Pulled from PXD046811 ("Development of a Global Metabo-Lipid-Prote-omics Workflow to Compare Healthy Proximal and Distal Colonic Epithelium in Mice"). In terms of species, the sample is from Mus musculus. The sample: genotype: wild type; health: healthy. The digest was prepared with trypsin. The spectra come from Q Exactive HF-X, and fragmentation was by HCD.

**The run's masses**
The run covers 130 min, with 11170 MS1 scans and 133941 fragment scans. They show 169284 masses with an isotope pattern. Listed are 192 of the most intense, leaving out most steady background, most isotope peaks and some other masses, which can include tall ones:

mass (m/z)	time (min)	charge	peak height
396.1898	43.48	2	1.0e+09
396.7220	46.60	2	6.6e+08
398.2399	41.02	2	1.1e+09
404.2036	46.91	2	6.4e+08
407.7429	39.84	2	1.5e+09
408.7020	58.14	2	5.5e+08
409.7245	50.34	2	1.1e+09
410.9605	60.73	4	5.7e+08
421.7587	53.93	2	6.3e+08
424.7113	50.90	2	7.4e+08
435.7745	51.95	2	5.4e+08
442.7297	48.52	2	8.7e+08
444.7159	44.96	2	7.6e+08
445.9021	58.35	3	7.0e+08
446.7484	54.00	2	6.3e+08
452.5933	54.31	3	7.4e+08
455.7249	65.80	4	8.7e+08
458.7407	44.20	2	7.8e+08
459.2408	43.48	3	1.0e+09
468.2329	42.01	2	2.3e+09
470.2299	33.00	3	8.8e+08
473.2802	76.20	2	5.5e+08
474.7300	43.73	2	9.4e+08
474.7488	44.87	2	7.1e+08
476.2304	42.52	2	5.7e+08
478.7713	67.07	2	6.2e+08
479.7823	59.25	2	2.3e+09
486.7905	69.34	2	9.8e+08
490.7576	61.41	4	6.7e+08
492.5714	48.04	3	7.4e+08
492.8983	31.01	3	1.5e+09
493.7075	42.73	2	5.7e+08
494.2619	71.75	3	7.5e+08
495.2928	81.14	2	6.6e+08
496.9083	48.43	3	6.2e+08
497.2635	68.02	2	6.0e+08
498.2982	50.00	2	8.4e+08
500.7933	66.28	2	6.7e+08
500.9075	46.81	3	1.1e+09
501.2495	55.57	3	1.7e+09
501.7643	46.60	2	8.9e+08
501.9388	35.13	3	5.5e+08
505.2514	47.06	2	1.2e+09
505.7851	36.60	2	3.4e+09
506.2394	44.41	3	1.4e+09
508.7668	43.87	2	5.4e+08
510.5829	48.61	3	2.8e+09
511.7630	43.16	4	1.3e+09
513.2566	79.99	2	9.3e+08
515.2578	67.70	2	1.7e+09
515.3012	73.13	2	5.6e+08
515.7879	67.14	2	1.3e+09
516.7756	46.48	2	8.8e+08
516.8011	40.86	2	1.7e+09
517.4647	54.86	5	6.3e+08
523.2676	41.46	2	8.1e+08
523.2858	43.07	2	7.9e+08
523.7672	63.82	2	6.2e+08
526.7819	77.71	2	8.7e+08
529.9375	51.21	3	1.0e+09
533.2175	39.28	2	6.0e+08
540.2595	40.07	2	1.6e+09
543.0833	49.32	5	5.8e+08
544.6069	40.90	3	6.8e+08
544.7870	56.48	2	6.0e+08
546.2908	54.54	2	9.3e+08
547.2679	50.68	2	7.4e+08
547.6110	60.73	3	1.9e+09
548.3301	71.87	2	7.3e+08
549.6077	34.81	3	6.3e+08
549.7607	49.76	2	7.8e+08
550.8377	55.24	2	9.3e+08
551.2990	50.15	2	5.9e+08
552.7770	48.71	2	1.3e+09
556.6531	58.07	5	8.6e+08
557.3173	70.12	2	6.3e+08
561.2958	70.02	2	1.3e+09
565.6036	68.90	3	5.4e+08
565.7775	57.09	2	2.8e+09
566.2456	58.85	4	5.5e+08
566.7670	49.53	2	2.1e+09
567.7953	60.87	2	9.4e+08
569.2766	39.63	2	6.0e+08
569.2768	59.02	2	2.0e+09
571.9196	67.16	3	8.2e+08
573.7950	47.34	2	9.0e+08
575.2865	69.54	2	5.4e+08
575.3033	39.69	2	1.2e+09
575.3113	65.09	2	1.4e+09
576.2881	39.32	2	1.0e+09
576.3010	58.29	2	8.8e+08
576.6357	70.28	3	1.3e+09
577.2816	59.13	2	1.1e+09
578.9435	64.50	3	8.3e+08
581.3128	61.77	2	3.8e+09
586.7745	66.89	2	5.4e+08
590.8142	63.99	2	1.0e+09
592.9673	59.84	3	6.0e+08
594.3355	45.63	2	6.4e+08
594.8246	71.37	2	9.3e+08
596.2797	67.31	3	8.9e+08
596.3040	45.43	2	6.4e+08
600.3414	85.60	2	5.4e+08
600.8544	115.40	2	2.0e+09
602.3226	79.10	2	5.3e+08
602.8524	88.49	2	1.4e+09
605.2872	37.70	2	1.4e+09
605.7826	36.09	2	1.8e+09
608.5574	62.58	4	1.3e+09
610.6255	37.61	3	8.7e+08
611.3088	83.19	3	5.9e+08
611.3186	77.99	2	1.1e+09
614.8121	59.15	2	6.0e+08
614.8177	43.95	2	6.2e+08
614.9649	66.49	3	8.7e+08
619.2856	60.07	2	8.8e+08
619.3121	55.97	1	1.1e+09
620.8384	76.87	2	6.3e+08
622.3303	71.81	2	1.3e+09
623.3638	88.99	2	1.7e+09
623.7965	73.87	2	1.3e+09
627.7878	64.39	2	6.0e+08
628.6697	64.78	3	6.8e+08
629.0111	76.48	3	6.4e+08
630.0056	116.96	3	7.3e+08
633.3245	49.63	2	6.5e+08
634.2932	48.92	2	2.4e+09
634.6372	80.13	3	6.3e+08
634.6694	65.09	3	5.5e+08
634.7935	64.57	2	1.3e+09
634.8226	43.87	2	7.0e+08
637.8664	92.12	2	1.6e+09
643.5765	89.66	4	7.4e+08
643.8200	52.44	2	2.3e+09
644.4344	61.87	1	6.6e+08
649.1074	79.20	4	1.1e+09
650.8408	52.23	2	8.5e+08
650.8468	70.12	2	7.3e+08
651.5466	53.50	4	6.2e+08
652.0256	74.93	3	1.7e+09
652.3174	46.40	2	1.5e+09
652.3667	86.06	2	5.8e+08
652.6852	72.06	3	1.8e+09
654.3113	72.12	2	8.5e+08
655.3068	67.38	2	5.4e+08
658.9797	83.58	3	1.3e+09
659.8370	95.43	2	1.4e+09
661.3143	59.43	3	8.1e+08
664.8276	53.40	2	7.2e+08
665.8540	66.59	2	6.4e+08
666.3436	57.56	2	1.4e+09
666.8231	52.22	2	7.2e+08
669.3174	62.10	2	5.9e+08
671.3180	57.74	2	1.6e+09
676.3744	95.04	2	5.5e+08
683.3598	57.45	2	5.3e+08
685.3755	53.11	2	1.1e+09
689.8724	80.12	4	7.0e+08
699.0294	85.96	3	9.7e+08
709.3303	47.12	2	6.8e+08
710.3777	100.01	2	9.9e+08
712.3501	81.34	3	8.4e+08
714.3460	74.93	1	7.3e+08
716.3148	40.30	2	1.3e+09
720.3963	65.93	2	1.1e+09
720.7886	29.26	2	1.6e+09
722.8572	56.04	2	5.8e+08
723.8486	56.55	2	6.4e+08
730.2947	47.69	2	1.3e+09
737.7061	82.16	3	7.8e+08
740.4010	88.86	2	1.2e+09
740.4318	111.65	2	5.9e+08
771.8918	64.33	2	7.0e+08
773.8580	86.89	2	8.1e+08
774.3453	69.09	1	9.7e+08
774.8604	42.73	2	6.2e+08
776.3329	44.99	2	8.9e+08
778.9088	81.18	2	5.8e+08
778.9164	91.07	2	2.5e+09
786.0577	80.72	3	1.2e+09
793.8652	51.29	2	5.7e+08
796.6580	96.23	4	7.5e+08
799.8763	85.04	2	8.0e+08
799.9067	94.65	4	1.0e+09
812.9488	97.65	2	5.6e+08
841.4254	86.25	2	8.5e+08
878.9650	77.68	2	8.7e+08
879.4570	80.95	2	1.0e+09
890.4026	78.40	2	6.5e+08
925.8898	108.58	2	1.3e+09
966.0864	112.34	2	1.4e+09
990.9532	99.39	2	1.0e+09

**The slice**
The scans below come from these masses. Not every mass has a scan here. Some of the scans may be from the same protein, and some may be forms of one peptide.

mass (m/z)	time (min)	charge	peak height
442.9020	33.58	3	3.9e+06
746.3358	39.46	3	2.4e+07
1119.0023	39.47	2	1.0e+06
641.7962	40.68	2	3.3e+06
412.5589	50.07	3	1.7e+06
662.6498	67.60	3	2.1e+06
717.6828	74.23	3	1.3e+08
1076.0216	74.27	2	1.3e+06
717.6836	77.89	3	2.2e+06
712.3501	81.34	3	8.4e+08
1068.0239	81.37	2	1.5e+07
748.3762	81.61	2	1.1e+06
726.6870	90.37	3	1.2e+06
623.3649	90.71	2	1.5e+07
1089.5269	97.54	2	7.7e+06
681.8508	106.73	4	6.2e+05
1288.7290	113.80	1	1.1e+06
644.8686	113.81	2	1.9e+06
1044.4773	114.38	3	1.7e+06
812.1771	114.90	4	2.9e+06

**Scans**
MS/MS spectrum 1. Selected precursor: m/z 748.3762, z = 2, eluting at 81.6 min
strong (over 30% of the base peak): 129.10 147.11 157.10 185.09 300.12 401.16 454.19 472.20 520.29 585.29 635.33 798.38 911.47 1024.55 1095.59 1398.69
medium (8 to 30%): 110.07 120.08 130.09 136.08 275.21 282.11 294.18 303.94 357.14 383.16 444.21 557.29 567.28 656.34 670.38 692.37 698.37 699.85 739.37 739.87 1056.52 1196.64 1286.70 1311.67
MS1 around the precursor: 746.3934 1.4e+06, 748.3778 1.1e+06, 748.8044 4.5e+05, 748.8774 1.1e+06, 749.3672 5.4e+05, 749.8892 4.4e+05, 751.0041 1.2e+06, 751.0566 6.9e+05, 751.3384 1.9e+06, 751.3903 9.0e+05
Annotation: [(129.10, "y1-H2O"), (130.09, "y1-NH3"), (136.08, "imm Y"), (147.11, "y1"), (157.10, "a2"), (185.09, "b2"), (275.21, "y2"), (282.11, "b3-H2O"), (300.12, "b3"), (383.16, "b4-H2O"), (401.16, "b4"), (444.21, "a5"), (454.19, "b5-H2O"), (472.20, "b5"), (520.29, "y4"), (557.29, "a6"), (567.28, "b6-H2O"), (585.29, "b6"), (656.34, "y11(2+)"), (698.37, "b7"), (699.85, "y12(2+)"), (739.37, "prec-H2O(2+)"), (739.87, "prec-H2O(2+)+i"), (798.38, "y6"), (911.47, "y7"), (1024.55, "y8"), (1095.59, "y9"), (1196.64, "y10"), (1311.67, "y11"), (1398.69, "y12")]
Call: PSDTALLYDNMKK (0.99)

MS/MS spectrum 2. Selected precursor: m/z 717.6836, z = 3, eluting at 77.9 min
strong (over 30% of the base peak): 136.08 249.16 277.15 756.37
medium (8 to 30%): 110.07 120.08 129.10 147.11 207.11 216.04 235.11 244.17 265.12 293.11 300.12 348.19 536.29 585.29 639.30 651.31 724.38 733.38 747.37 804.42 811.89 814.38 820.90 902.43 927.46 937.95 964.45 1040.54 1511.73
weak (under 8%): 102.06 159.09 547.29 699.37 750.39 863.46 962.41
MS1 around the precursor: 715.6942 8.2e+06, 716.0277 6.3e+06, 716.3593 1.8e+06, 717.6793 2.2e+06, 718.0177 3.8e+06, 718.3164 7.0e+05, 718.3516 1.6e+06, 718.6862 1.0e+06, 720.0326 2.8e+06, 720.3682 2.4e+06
Annotation: [(102.06, "imm E"), (129.10, "y1-H2O"), (136.08, "imm Y"), (147.11, "y1"), (207.11, "internal YA-CO"), (235.11, "internal YA"), (249.16, "a2"), (265.12, "internal YE-CO"), (277.15, "b2"), (293.11, "internal YE"), (300.12, "internal PSD"), (348.19, "b3"), (536.29, "y4"), (547.29, "y9-H2O(2+)"), (585.29, "internal PSDTAL"), (651.31, "y5"), (724.38, "y13-CH4SO(2+)"), (747.37, "y13-H2O(2+)"), (756.37, "y13(2+)"), (811.89, "y14-H2O(2+)"), (814.38, "y6"), (820.90, "y14(2+)"), (863.46, "y7-CH4SO"), (902.43, "y15(2+)"), (927.46, "y7"), (937.95, "y16(2+)"), (1040.54, "y8"), (1511.73, "y13")]
Call: LYAYEPSDTALLYDNM(ox)KK (0.99)

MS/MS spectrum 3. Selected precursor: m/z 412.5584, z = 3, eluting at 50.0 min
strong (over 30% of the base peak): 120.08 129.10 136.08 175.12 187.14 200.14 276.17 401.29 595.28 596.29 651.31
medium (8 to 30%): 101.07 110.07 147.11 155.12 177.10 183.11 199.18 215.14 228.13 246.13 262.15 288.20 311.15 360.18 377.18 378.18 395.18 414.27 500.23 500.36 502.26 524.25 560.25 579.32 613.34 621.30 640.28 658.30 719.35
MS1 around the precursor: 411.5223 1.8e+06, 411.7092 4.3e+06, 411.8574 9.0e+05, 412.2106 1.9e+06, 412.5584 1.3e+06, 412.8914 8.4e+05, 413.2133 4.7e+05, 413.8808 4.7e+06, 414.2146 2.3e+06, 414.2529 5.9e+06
Annotation: [(136.08, "imm Y"), (175.12, "y1"), (187.14, "a2"), (215.14, "b2"), (502.26, "y8-H2O(2+)"), (651.31, "y5")]
Call: TLELKPTYDR (0.90)
Probable second peptide in the scan: SRVVGNPFDSR/3 at m/z 411.88, with y2 262.15, y3 377.18, y4 524.25, b6 613.34, y5 621.30

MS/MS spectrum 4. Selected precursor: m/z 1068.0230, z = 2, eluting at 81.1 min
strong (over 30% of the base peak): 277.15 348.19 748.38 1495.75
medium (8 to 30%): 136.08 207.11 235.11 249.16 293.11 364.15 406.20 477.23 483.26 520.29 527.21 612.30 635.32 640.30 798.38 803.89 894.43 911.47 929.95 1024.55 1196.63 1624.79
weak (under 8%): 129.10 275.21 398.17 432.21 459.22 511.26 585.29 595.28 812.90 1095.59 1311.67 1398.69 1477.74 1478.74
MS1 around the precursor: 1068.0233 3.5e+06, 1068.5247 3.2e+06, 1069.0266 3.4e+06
Compared with scan 2, this peptide measures about 16.00 Da lighter. Recurring here: scan 2's b2 and b3. Shifted by that mass: scan 2's y4 to 520.29, y5 to 635.32, y6 to 798.38, y7 to 911.47, y8 to 1024.55.
Annotation: [(129.10, "y1-H2O"), (136.08, "imm Y"), (207.11, "internal YA-CO"), (235.11, "internal YA"), (249.16, "a2"), (275.21, "y2"), (277.15, "b2"), (293.11, "internal YE"), (348.19, "b3"), (364.15, "internal AYE"), (398.17, "internal YAY"), (483.26, "a4"), (511.26, "b4"), (520.29, "y4"), (527.21, "internal YAYE"), (585.29, "internal PSDTAL"), (612.30, "a5"), (635.32, "y5"), (640.30, "b5"), (748.38, "y13(2+)"), (798.38, "y6"), (803.89, "y14-H2O(2+)"), (812.90, "y14(2+)"), (894.43, "y15(2+)"), (911.47, "y7"), (929.95, "y16(2+)"), (1024.55, "y8"), (1095.59, "y9"), (1196.63, "y10"), (1311.67, "y11"), (1398.69, "y12"), (1477.74, "y13-H2O"), (1478.74, "y13-H2O+i"), (1495.75, "y13"), (1624.79, "y14")]
Call: LYAYEPSDTALLYDNMKK (0.99)

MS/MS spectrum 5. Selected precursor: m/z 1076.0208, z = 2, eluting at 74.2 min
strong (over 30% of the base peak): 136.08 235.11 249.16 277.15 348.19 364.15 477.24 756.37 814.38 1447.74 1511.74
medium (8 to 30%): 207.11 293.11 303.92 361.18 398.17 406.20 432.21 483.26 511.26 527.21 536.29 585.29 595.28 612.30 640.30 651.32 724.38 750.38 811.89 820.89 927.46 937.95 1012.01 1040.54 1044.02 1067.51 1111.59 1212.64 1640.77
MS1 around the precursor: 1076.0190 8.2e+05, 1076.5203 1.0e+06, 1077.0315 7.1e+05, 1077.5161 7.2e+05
Same neutral mass as scan 2, at another charge, but 4 min earlier. Recurring here: scan 2's y5, y6, y7, y8, y13, y13(2+), y14(2+) and y16(2+).
Annotation: [(136.08, "imm Y"), (207.11, "internal YA-CO"), (235.11, "internal YA"), (249.16, "a2"), (277.15, "b2"), (293.11, "internal YE"), (348.19, "b3"), (364.15, "internal AYE"), (398.17, "internal YAY"), (483.26, "a4"), (511.26, "b4"), (527.21, "internal YAYE"), (536.29, "y4"), (585.29, "internal PSDTAL"), (612.30, "a5"), (640.30, "b5"), (651.32, "y5"), (724.38, "y13-CH4SO(2+)"), (750.38, "y6-CH4SO"), (756.37, "y13(2+)"), (811.89, "y14-H2O(2+)"), (814.38, "y6"), (820.89, "y14(2+)"), (927.46, "y7"), (937.95, "y16(2+)"), (1040.54, "y8"), (1044.02, "prec-CH4SO(2+)"), (1067.51, "prec-NH3(2+)"), (1111.59, "y9"), (1212.64, "y10"), (1447.74, "y13-CH4SO"), (1511.74, "y13"), (1640.77, "y14")]
Call: LYAYEPSDTALLYDNM(ox)KK (0.99)

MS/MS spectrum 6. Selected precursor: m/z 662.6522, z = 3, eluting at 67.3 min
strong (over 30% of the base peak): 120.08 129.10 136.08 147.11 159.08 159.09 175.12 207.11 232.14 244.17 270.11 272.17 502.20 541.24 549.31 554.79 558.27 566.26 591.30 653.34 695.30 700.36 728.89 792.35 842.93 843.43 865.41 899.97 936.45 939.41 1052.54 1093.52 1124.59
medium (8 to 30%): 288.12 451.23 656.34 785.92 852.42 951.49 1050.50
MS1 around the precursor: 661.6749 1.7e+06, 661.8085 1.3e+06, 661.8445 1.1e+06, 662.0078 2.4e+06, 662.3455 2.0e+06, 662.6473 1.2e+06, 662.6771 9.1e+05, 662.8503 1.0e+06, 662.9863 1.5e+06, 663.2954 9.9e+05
Annotation: [(120.08, "imm F"), (159.09, "imm W"), (175.12, "y1"), (451.23, "y3"), (541.24, "b4-NH3"), (558.27, "b4"), (566.26, "y4"), (695.30, "y5"), (865.41, "y7"), (936.45, "b8"), (1050.50, "b9")]
Call: KWENPPPSNAGLEDFER (0.99)

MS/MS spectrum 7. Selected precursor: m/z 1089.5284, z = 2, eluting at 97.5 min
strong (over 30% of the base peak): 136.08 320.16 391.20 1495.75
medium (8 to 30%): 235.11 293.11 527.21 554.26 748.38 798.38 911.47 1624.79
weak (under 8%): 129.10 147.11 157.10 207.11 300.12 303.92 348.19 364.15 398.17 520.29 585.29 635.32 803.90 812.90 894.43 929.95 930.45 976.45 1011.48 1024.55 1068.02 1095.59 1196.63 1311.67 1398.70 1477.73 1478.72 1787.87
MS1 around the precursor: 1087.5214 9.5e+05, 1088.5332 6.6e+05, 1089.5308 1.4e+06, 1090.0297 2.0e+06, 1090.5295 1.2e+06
Compared with scan 4, the neutral mass is about 43.01 Da heavier. Recurring here: that scan's y11, y12, y13, y13(2+), y14, y14(2+), y15(2+) and y16(2+). Moved by the same mass: that scan's b2 to 320.16, b3 to 391.20, b4 to 554.26.
Annotation: [(129.10, "a1"), (136.08, "imm Y"), (147.11, "y1"), (157.10, "b1"), (207.11, "internal YA-CO"), (235.11, "internal YA"), (293.11, "internal YE"), (300.12, "internal PSD"), (320.16, "b2"), (364.15, "internal AYE"), (391.20, "b3"), (398.17, "internal YAY"), (520.29, "y4"), (527.21, "internal YAYE"), (554.26, "b4"), (585.29, "internal PSDTAL"), (635.32, "y5"), (748.38, "y13(2+)"), (798.38, "y6"), (803.90, "y14-H2O(2+)"), (812.90, "y14(2+)"), (894.43, "y15(2+)"), (911.47, "y7"), (929.95, "y16(2+)"), (930.45, "y16(2+)+i"), (1011.48, "y17(2+)"), (1024.55, "y8"), (1095.59, "y9"), (1196.63, "y10"), (1311.67, "y11"), (1398.70, "y12"), (1477.73, "y13-H2O"), (1478.72, "y13-NH3"), (1495.75, "y13"), (1624.79, "y14"), (1787.87, "y15")]
Call: (carb)-LYAYEPSDTALLYDNMKK (0.85)

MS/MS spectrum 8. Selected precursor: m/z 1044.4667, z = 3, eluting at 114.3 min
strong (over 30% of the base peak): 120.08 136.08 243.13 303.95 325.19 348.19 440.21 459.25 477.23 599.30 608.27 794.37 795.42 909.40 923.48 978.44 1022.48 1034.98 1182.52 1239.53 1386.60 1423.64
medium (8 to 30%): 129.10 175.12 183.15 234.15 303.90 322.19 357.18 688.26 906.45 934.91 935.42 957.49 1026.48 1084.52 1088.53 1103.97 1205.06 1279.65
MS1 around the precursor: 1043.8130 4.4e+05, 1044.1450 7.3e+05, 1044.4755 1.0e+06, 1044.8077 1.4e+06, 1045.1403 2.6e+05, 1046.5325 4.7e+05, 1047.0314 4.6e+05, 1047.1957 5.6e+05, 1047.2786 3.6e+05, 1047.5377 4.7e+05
Annotation: [(120.08, "imm F"), (136.08, "imm Y"), (175.12, "y1"), (322.19, "y2"), (357.18, "internal QEV"), (459.25, "y3"), (688.26, "b6-H2O"), (957.49, "y7"), (978.44, "y16(2+)"), (1034.98, "y17(2+)"), (1084.52, "y18(2+)"), (1088.53, "y8"), (1423.64, "y11")]
Call: EAEDNFQEVLSMSNLGDYMQQEIHFR selected as M+1 (0.80); EAEDNFQ(deam)EVLSMSNLGDYMQQEIHFR (0.05)
A deamidated peptide is hard to tell from a heavier isotope of the unmodified one.

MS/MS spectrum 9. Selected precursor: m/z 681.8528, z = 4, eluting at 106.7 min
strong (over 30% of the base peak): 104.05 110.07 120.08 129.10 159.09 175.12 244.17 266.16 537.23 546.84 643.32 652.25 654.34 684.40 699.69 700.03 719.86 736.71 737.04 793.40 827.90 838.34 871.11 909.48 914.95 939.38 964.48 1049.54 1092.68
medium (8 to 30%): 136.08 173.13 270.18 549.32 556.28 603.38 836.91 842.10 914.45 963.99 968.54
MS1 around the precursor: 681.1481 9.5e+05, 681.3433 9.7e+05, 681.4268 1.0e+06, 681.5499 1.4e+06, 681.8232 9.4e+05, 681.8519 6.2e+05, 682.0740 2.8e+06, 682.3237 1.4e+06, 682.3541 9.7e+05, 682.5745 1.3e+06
Annotation: [(104.05, "imm M"), (110.07, "imm H"), (120.08, "imm F"), (136.08, "imm Y"), (173.13, "a2"), (175.12, "y1"), (842.10, "y21(3+)"), (871.11, "y22(3+)"), (968.54, "y8-NH3")]
Call: ISETEFRDPIYSIGMHNLLAYVR (0.60)
Probable second peptide in the scan: HKPFVSHFMPVMFSLTWDMAC(cam)R/4 at m/z 681.83, with b2 266.16, y4 537.23, y5 652.25, y6 838.34, y7 939.38

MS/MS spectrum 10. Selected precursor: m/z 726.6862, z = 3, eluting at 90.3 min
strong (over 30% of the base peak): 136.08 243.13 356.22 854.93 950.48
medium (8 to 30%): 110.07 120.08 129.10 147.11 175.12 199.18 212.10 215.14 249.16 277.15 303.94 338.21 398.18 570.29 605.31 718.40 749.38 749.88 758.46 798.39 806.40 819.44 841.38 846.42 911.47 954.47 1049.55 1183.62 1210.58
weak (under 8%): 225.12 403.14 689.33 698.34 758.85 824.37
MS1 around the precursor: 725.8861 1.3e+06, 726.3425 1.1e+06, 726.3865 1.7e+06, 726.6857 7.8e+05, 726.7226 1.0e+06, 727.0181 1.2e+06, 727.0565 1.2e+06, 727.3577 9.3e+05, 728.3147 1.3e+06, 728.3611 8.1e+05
Annotation: [(129.10, "y1-H2O"), (136.08, "imm Y"), (147.11, "y1"), (249.16, "a2"), (277.15, "b2"), (824.37, "b7"), (841.38, "y6"), (954.47, "y7"), (1049.55, "y8-H2O")]
Call: LYAYEPSDTALLYDNMK(carb)K (0.35)

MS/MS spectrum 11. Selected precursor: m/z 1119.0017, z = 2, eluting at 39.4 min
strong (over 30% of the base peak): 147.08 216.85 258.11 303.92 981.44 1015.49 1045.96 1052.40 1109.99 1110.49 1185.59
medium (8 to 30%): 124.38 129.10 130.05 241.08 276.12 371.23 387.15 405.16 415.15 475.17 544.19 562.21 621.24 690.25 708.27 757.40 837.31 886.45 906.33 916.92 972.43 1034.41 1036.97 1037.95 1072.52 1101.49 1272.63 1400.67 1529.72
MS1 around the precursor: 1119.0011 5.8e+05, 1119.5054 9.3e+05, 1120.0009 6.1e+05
Annotation: [(130.05, "y1-NH3"), (147.08, "y1"), (258.11, "y2-H2O"), (276.12, "y2"), (371.23, "b3"), (387.15, "y3-H2O"), (405.16, "y3"), (475.17, "internal SEEE"), (621.24, "y5"), (690.25, "y6-H2O"), (708.27, "y6"), (757.40, "b6"), (837.31, "y7"), (886.45, "b7"), (916.92, "b16(2+)"), (972.43, "b17-H2O(2+)"), (981.44, "b17(2+)"), (1015.49, "b8"), (1036.97, "b18-H2O(2+)"), (1045.96, "b18(2+)"), (1052.40, "y9"), (1072.52, "b9"), (1109.99, "prec-H2O(2+)"), (1110.49, "prec-NH3(2+)"), (1185.59, "b10"), (1272.63, "b11"), (1400.67, "b12"), (1529.72, "b13")]
Call: KLEKEEEEGISQESSEEEQ (0.99)

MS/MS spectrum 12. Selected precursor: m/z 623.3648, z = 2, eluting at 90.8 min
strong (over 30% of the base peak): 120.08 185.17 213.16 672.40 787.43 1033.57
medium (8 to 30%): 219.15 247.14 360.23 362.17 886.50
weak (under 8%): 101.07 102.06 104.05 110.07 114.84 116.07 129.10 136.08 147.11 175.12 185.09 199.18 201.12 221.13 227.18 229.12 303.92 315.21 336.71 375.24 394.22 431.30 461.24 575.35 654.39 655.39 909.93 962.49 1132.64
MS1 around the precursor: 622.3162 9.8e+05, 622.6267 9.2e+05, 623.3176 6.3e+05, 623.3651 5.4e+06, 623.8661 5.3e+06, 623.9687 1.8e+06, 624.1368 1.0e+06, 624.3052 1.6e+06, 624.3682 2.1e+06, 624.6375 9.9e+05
Annotation: [(120.08, "imm F"), (175.12, "y1"), (185.09, "internal PS"), (185.17, "a2"), (201.12, "internal SL"), (213.16, "b2"), (219.15, "internal VF-CO"), (247.14, "internal VF"), (336.71, "y6(2+)"), (360.23, "b3"), (362.17, "internal FVD"), (375.24, "y3"), (394.22, "y7(2+)"), (461.24, "internal VFVD"), (575.35, "y5"), (654.39, "y6-H2O"), (672.40, "y6"), (787.43, "y7"), (886.50, "y8"), (1033.57, "y9"), (1132.64, "y10")]
Call: IVFVDPSLTVR (0.99)

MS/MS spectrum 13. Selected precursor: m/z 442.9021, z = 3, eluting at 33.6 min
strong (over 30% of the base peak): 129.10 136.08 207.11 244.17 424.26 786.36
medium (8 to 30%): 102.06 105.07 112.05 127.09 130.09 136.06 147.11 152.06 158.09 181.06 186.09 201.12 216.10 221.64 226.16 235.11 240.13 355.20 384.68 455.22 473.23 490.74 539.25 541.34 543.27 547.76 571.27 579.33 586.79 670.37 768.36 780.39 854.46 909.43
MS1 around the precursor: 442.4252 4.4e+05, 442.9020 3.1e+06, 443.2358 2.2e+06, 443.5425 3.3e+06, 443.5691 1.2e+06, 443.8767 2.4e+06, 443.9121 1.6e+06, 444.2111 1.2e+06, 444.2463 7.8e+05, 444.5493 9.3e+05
Annotation: [(102.06, "imm E"), (129.10, "y1-H2O"), (130.09, "y1-NH3"), (147.11, "y1"), (216.10, "b2"), (221.64, "y4(2+)"), (226.16, "y2-H2O"), (244.17, "y2"), (355.20, "internal KEP"), (384.68, "b7-H2O(2+)"), (424.26, "y4-H2O"), (455.22, "b4-H2O"), (473.23, "b4"), (541.34, "y5"), (670.37, "y6"), (768.36, "b7-H2O"), (786.36, "b7"), (854.46, "y8")]
Call: SQKEPSEVPTPK (0.99)

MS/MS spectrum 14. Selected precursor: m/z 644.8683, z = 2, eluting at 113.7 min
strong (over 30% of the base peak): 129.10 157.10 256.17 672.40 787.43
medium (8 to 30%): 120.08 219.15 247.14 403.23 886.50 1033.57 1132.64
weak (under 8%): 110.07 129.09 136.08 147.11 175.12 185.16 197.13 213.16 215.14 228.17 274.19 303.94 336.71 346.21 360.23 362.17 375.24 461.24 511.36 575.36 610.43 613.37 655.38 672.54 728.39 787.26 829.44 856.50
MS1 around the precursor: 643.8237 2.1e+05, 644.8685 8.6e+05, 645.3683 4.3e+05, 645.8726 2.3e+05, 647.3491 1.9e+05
Relative to scan 12, this peptide measures about 43.01 Da heavier. Shared peaks include scan 12's y3, y5, y6, y6(2+), y7, y8, y9 and y10. Moved by the same mass: scan 12's b2 to 256.17, b3 to 403.23.
Annotation: [(120.08, "imm F"), (129.10, "a1"), (157.10, "b1"), (175.12, "y1"), (197.13, "internal LT-H2O"), (215.14, "internal LT"), (219.15, "internal VF-CO"), (228.17, "a2"), (247.14, "internal VF"), (256.17, "b2"), (274.19, "y2"), (336.71, "y6(2+)"), (346.21, "internal VFV"), (362.17, "internal FVD"), (375.24, "y3"), (403.23, "b3"), (461.24, "internal VFVD"), (575.36, "y5"), (655.38, "y6-NH3"), (672.40, "y6"), (787.43, "y7"), (886.50, "y8"), (1033.57, "y9"), (1132.64, "y10")]
Call: (carb)-IVFVDPSLTVR (0.90)

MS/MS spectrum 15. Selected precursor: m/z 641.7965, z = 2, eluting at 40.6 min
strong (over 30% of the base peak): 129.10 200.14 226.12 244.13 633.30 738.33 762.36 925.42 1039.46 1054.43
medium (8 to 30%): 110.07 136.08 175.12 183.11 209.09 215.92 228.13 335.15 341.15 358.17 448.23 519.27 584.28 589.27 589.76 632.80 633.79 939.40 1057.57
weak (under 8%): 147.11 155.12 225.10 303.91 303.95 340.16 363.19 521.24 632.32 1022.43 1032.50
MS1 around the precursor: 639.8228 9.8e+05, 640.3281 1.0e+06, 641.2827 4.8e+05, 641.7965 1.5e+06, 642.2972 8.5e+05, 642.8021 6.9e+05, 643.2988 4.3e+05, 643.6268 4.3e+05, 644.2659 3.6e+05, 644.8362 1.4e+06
Annotation: [(136.08, "imm Y"), (175.12, "y1"), (226.12, "b2-H2O"), (244.13, "b2"), (335.15, "y2"), (340.16, "b3-H2O"), (341.15, "b3-NH3"), (358.17, "b3"), (448.23, "y3"), (519.27, "y4"), (521.24, "b4"), (584.28, "y9(2+)"), (632.80, "prec-H2O(2+)"), (762.36, "y6"), (925.42, "y7"), (1022.43, "y8-NH3"), (1039.46, "y8")]
Call: DKNYENALC(cam)R (0.99)
Probable second peptide in the scan: NIDSNPYDTDK/2 at m/z 641.28, with y1 147.11, b2 228.13, y3 363.19, y6 738.33, y8 939.40, y9 1054.43

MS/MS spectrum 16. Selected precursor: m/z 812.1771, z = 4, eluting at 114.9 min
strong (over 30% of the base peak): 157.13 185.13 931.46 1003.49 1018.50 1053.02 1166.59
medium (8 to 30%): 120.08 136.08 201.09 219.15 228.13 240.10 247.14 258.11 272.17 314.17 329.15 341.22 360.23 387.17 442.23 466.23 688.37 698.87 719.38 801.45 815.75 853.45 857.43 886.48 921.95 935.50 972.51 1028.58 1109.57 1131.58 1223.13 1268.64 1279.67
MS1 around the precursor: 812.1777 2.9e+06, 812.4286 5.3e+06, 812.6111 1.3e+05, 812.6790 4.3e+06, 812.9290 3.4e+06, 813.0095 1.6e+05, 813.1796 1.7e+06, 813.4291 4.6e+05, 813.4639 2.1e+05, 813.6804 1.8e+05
Annotation: [(120.08, "imm F"), (136.08, "imm Y"), (157.13, "a2"), (185.13, "b2"), (201.09, "internal AE"), (219.15, "internal FV-CO"), (228.13, "internal LN"), (240.10, "internal EQ-H2O"), (247.14, "internal FV"), (258.11, "internal EQ"), (272.17, "y2"), (314.17, "b3"), (329.15, "internal AEQ"), (341.22, "internal LLN"), (360.23, "internal FVL"), (442.23, "b4"), (466.23, "y8(2+)"), (688.37, "b6"), (698.87, "y12(2+)"), (719.38, "y6"), (801.45, "b7"), (815.75, "y21(3+)"), (853.45, "y22(3+)"), (857.43, "y15(2+)"), (886.48, "y23(3+)"), (921.95, "y16(2+)"), (931.46, "y8"), (935.50, "y24(3+)"), (1003.49, "y17(2+)"), (1018.50, "y9"), (1028.58, "b9"), (1053.02, "y18(2+)"), (1109.57, "y19(2+)"), (1131.58, "y10"), (1166.59, "y20(2+)"), (1223.13, "y21(2+)"), (1268.64, "y11"), (1279.67, "y22(2+)")]
Call: LAEQFVLLNLVYETTDKHLSPDGQYVPR (0.99)

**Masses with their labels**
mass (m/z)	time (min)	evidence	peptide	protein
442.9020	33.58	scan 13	SQKEPSEVPTPK	Hmga1
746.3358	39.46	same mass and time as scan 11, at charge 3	KLEKEEEEGISQESSEEEQ	Hmga1
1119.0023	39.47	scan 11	KLEKEEEEGISQESSEEEQ	Hmga1
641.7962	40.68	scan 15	DKNYENALC(cam)R	Cox19
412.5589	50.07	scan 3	TLELKPTYDR	Ifit1bl2
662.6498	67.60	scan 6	KWENPPPSNAGLEDFER	Prkacb
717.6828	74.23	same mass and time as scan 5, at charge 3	LYAYEPSDTALLYDNM(ox)KK	Agr2
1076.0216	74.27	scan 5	LYAYEPSDTALLYDNM(ox)KK	Agr2
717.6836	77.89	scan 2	LYAYEPSDTALLYDNM(ox)KK	Agr2
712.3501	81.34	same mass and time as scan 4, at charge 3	LYAYEPSDTALLYDNMKK	Agr2
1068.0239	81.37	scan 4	LYAYEPSDTALLYDNMKK	Agr2
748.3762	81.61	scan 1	PSDTALLYDNMKK	Agr2
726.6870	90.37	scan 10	LYAYEPSDTALLYDNMK(carb)K (only a guess)	Agr2, if the peptide is right
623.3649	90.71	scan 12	IVFVDPSLTVR	Agr2
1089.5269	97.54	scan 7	(carb)-LYAYEPSDTALLYDNMKK	Agr2
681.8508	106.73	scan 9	ISETEFRDPIYSIGMHNLLAYVR (uncertain)	Ifit1bl2, if the peptide is right
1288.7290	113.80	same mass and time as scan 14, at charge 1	(carb)-IVFVDPSLTVR	Agr2
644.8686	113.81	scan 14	(carb)-IVFVDPSLTVR	Agr2
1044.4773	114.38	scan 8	EAEDNFQEVLSMSNLGDYMQQEIHFR selected as M+1 (uncertain)	Ifit1bl2
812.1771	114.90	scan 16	LAEQFVLLNLVYETTDKHLSPDGQYVPR	Agr2

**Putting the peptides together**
- Scans 1, 2, 4, 5, 7, 12, 14 and 16: 4 peptides of Anterior gradient protein 2 homolog (Agr2, O88312). These scans cover residues 100-138 and 149-166 of its 175 residues. Scan 10 may belong here too.
- Scans 3 and 8: 2 peptides of Interferon induced protein with tetratricopeptide repeats 1B like 2 (Ifit1bl2, Q3U687). These scans cover residues 326-335 and 352-377 of its 466 residues. Scan 9 may belong here too.
- Scans 11 and 13: 2 peptides of High mobility group protein HMG-I/HMG-Y (Hmga1, P17095). These scans cover residues 44-55 and 89-107 of its 107 residues.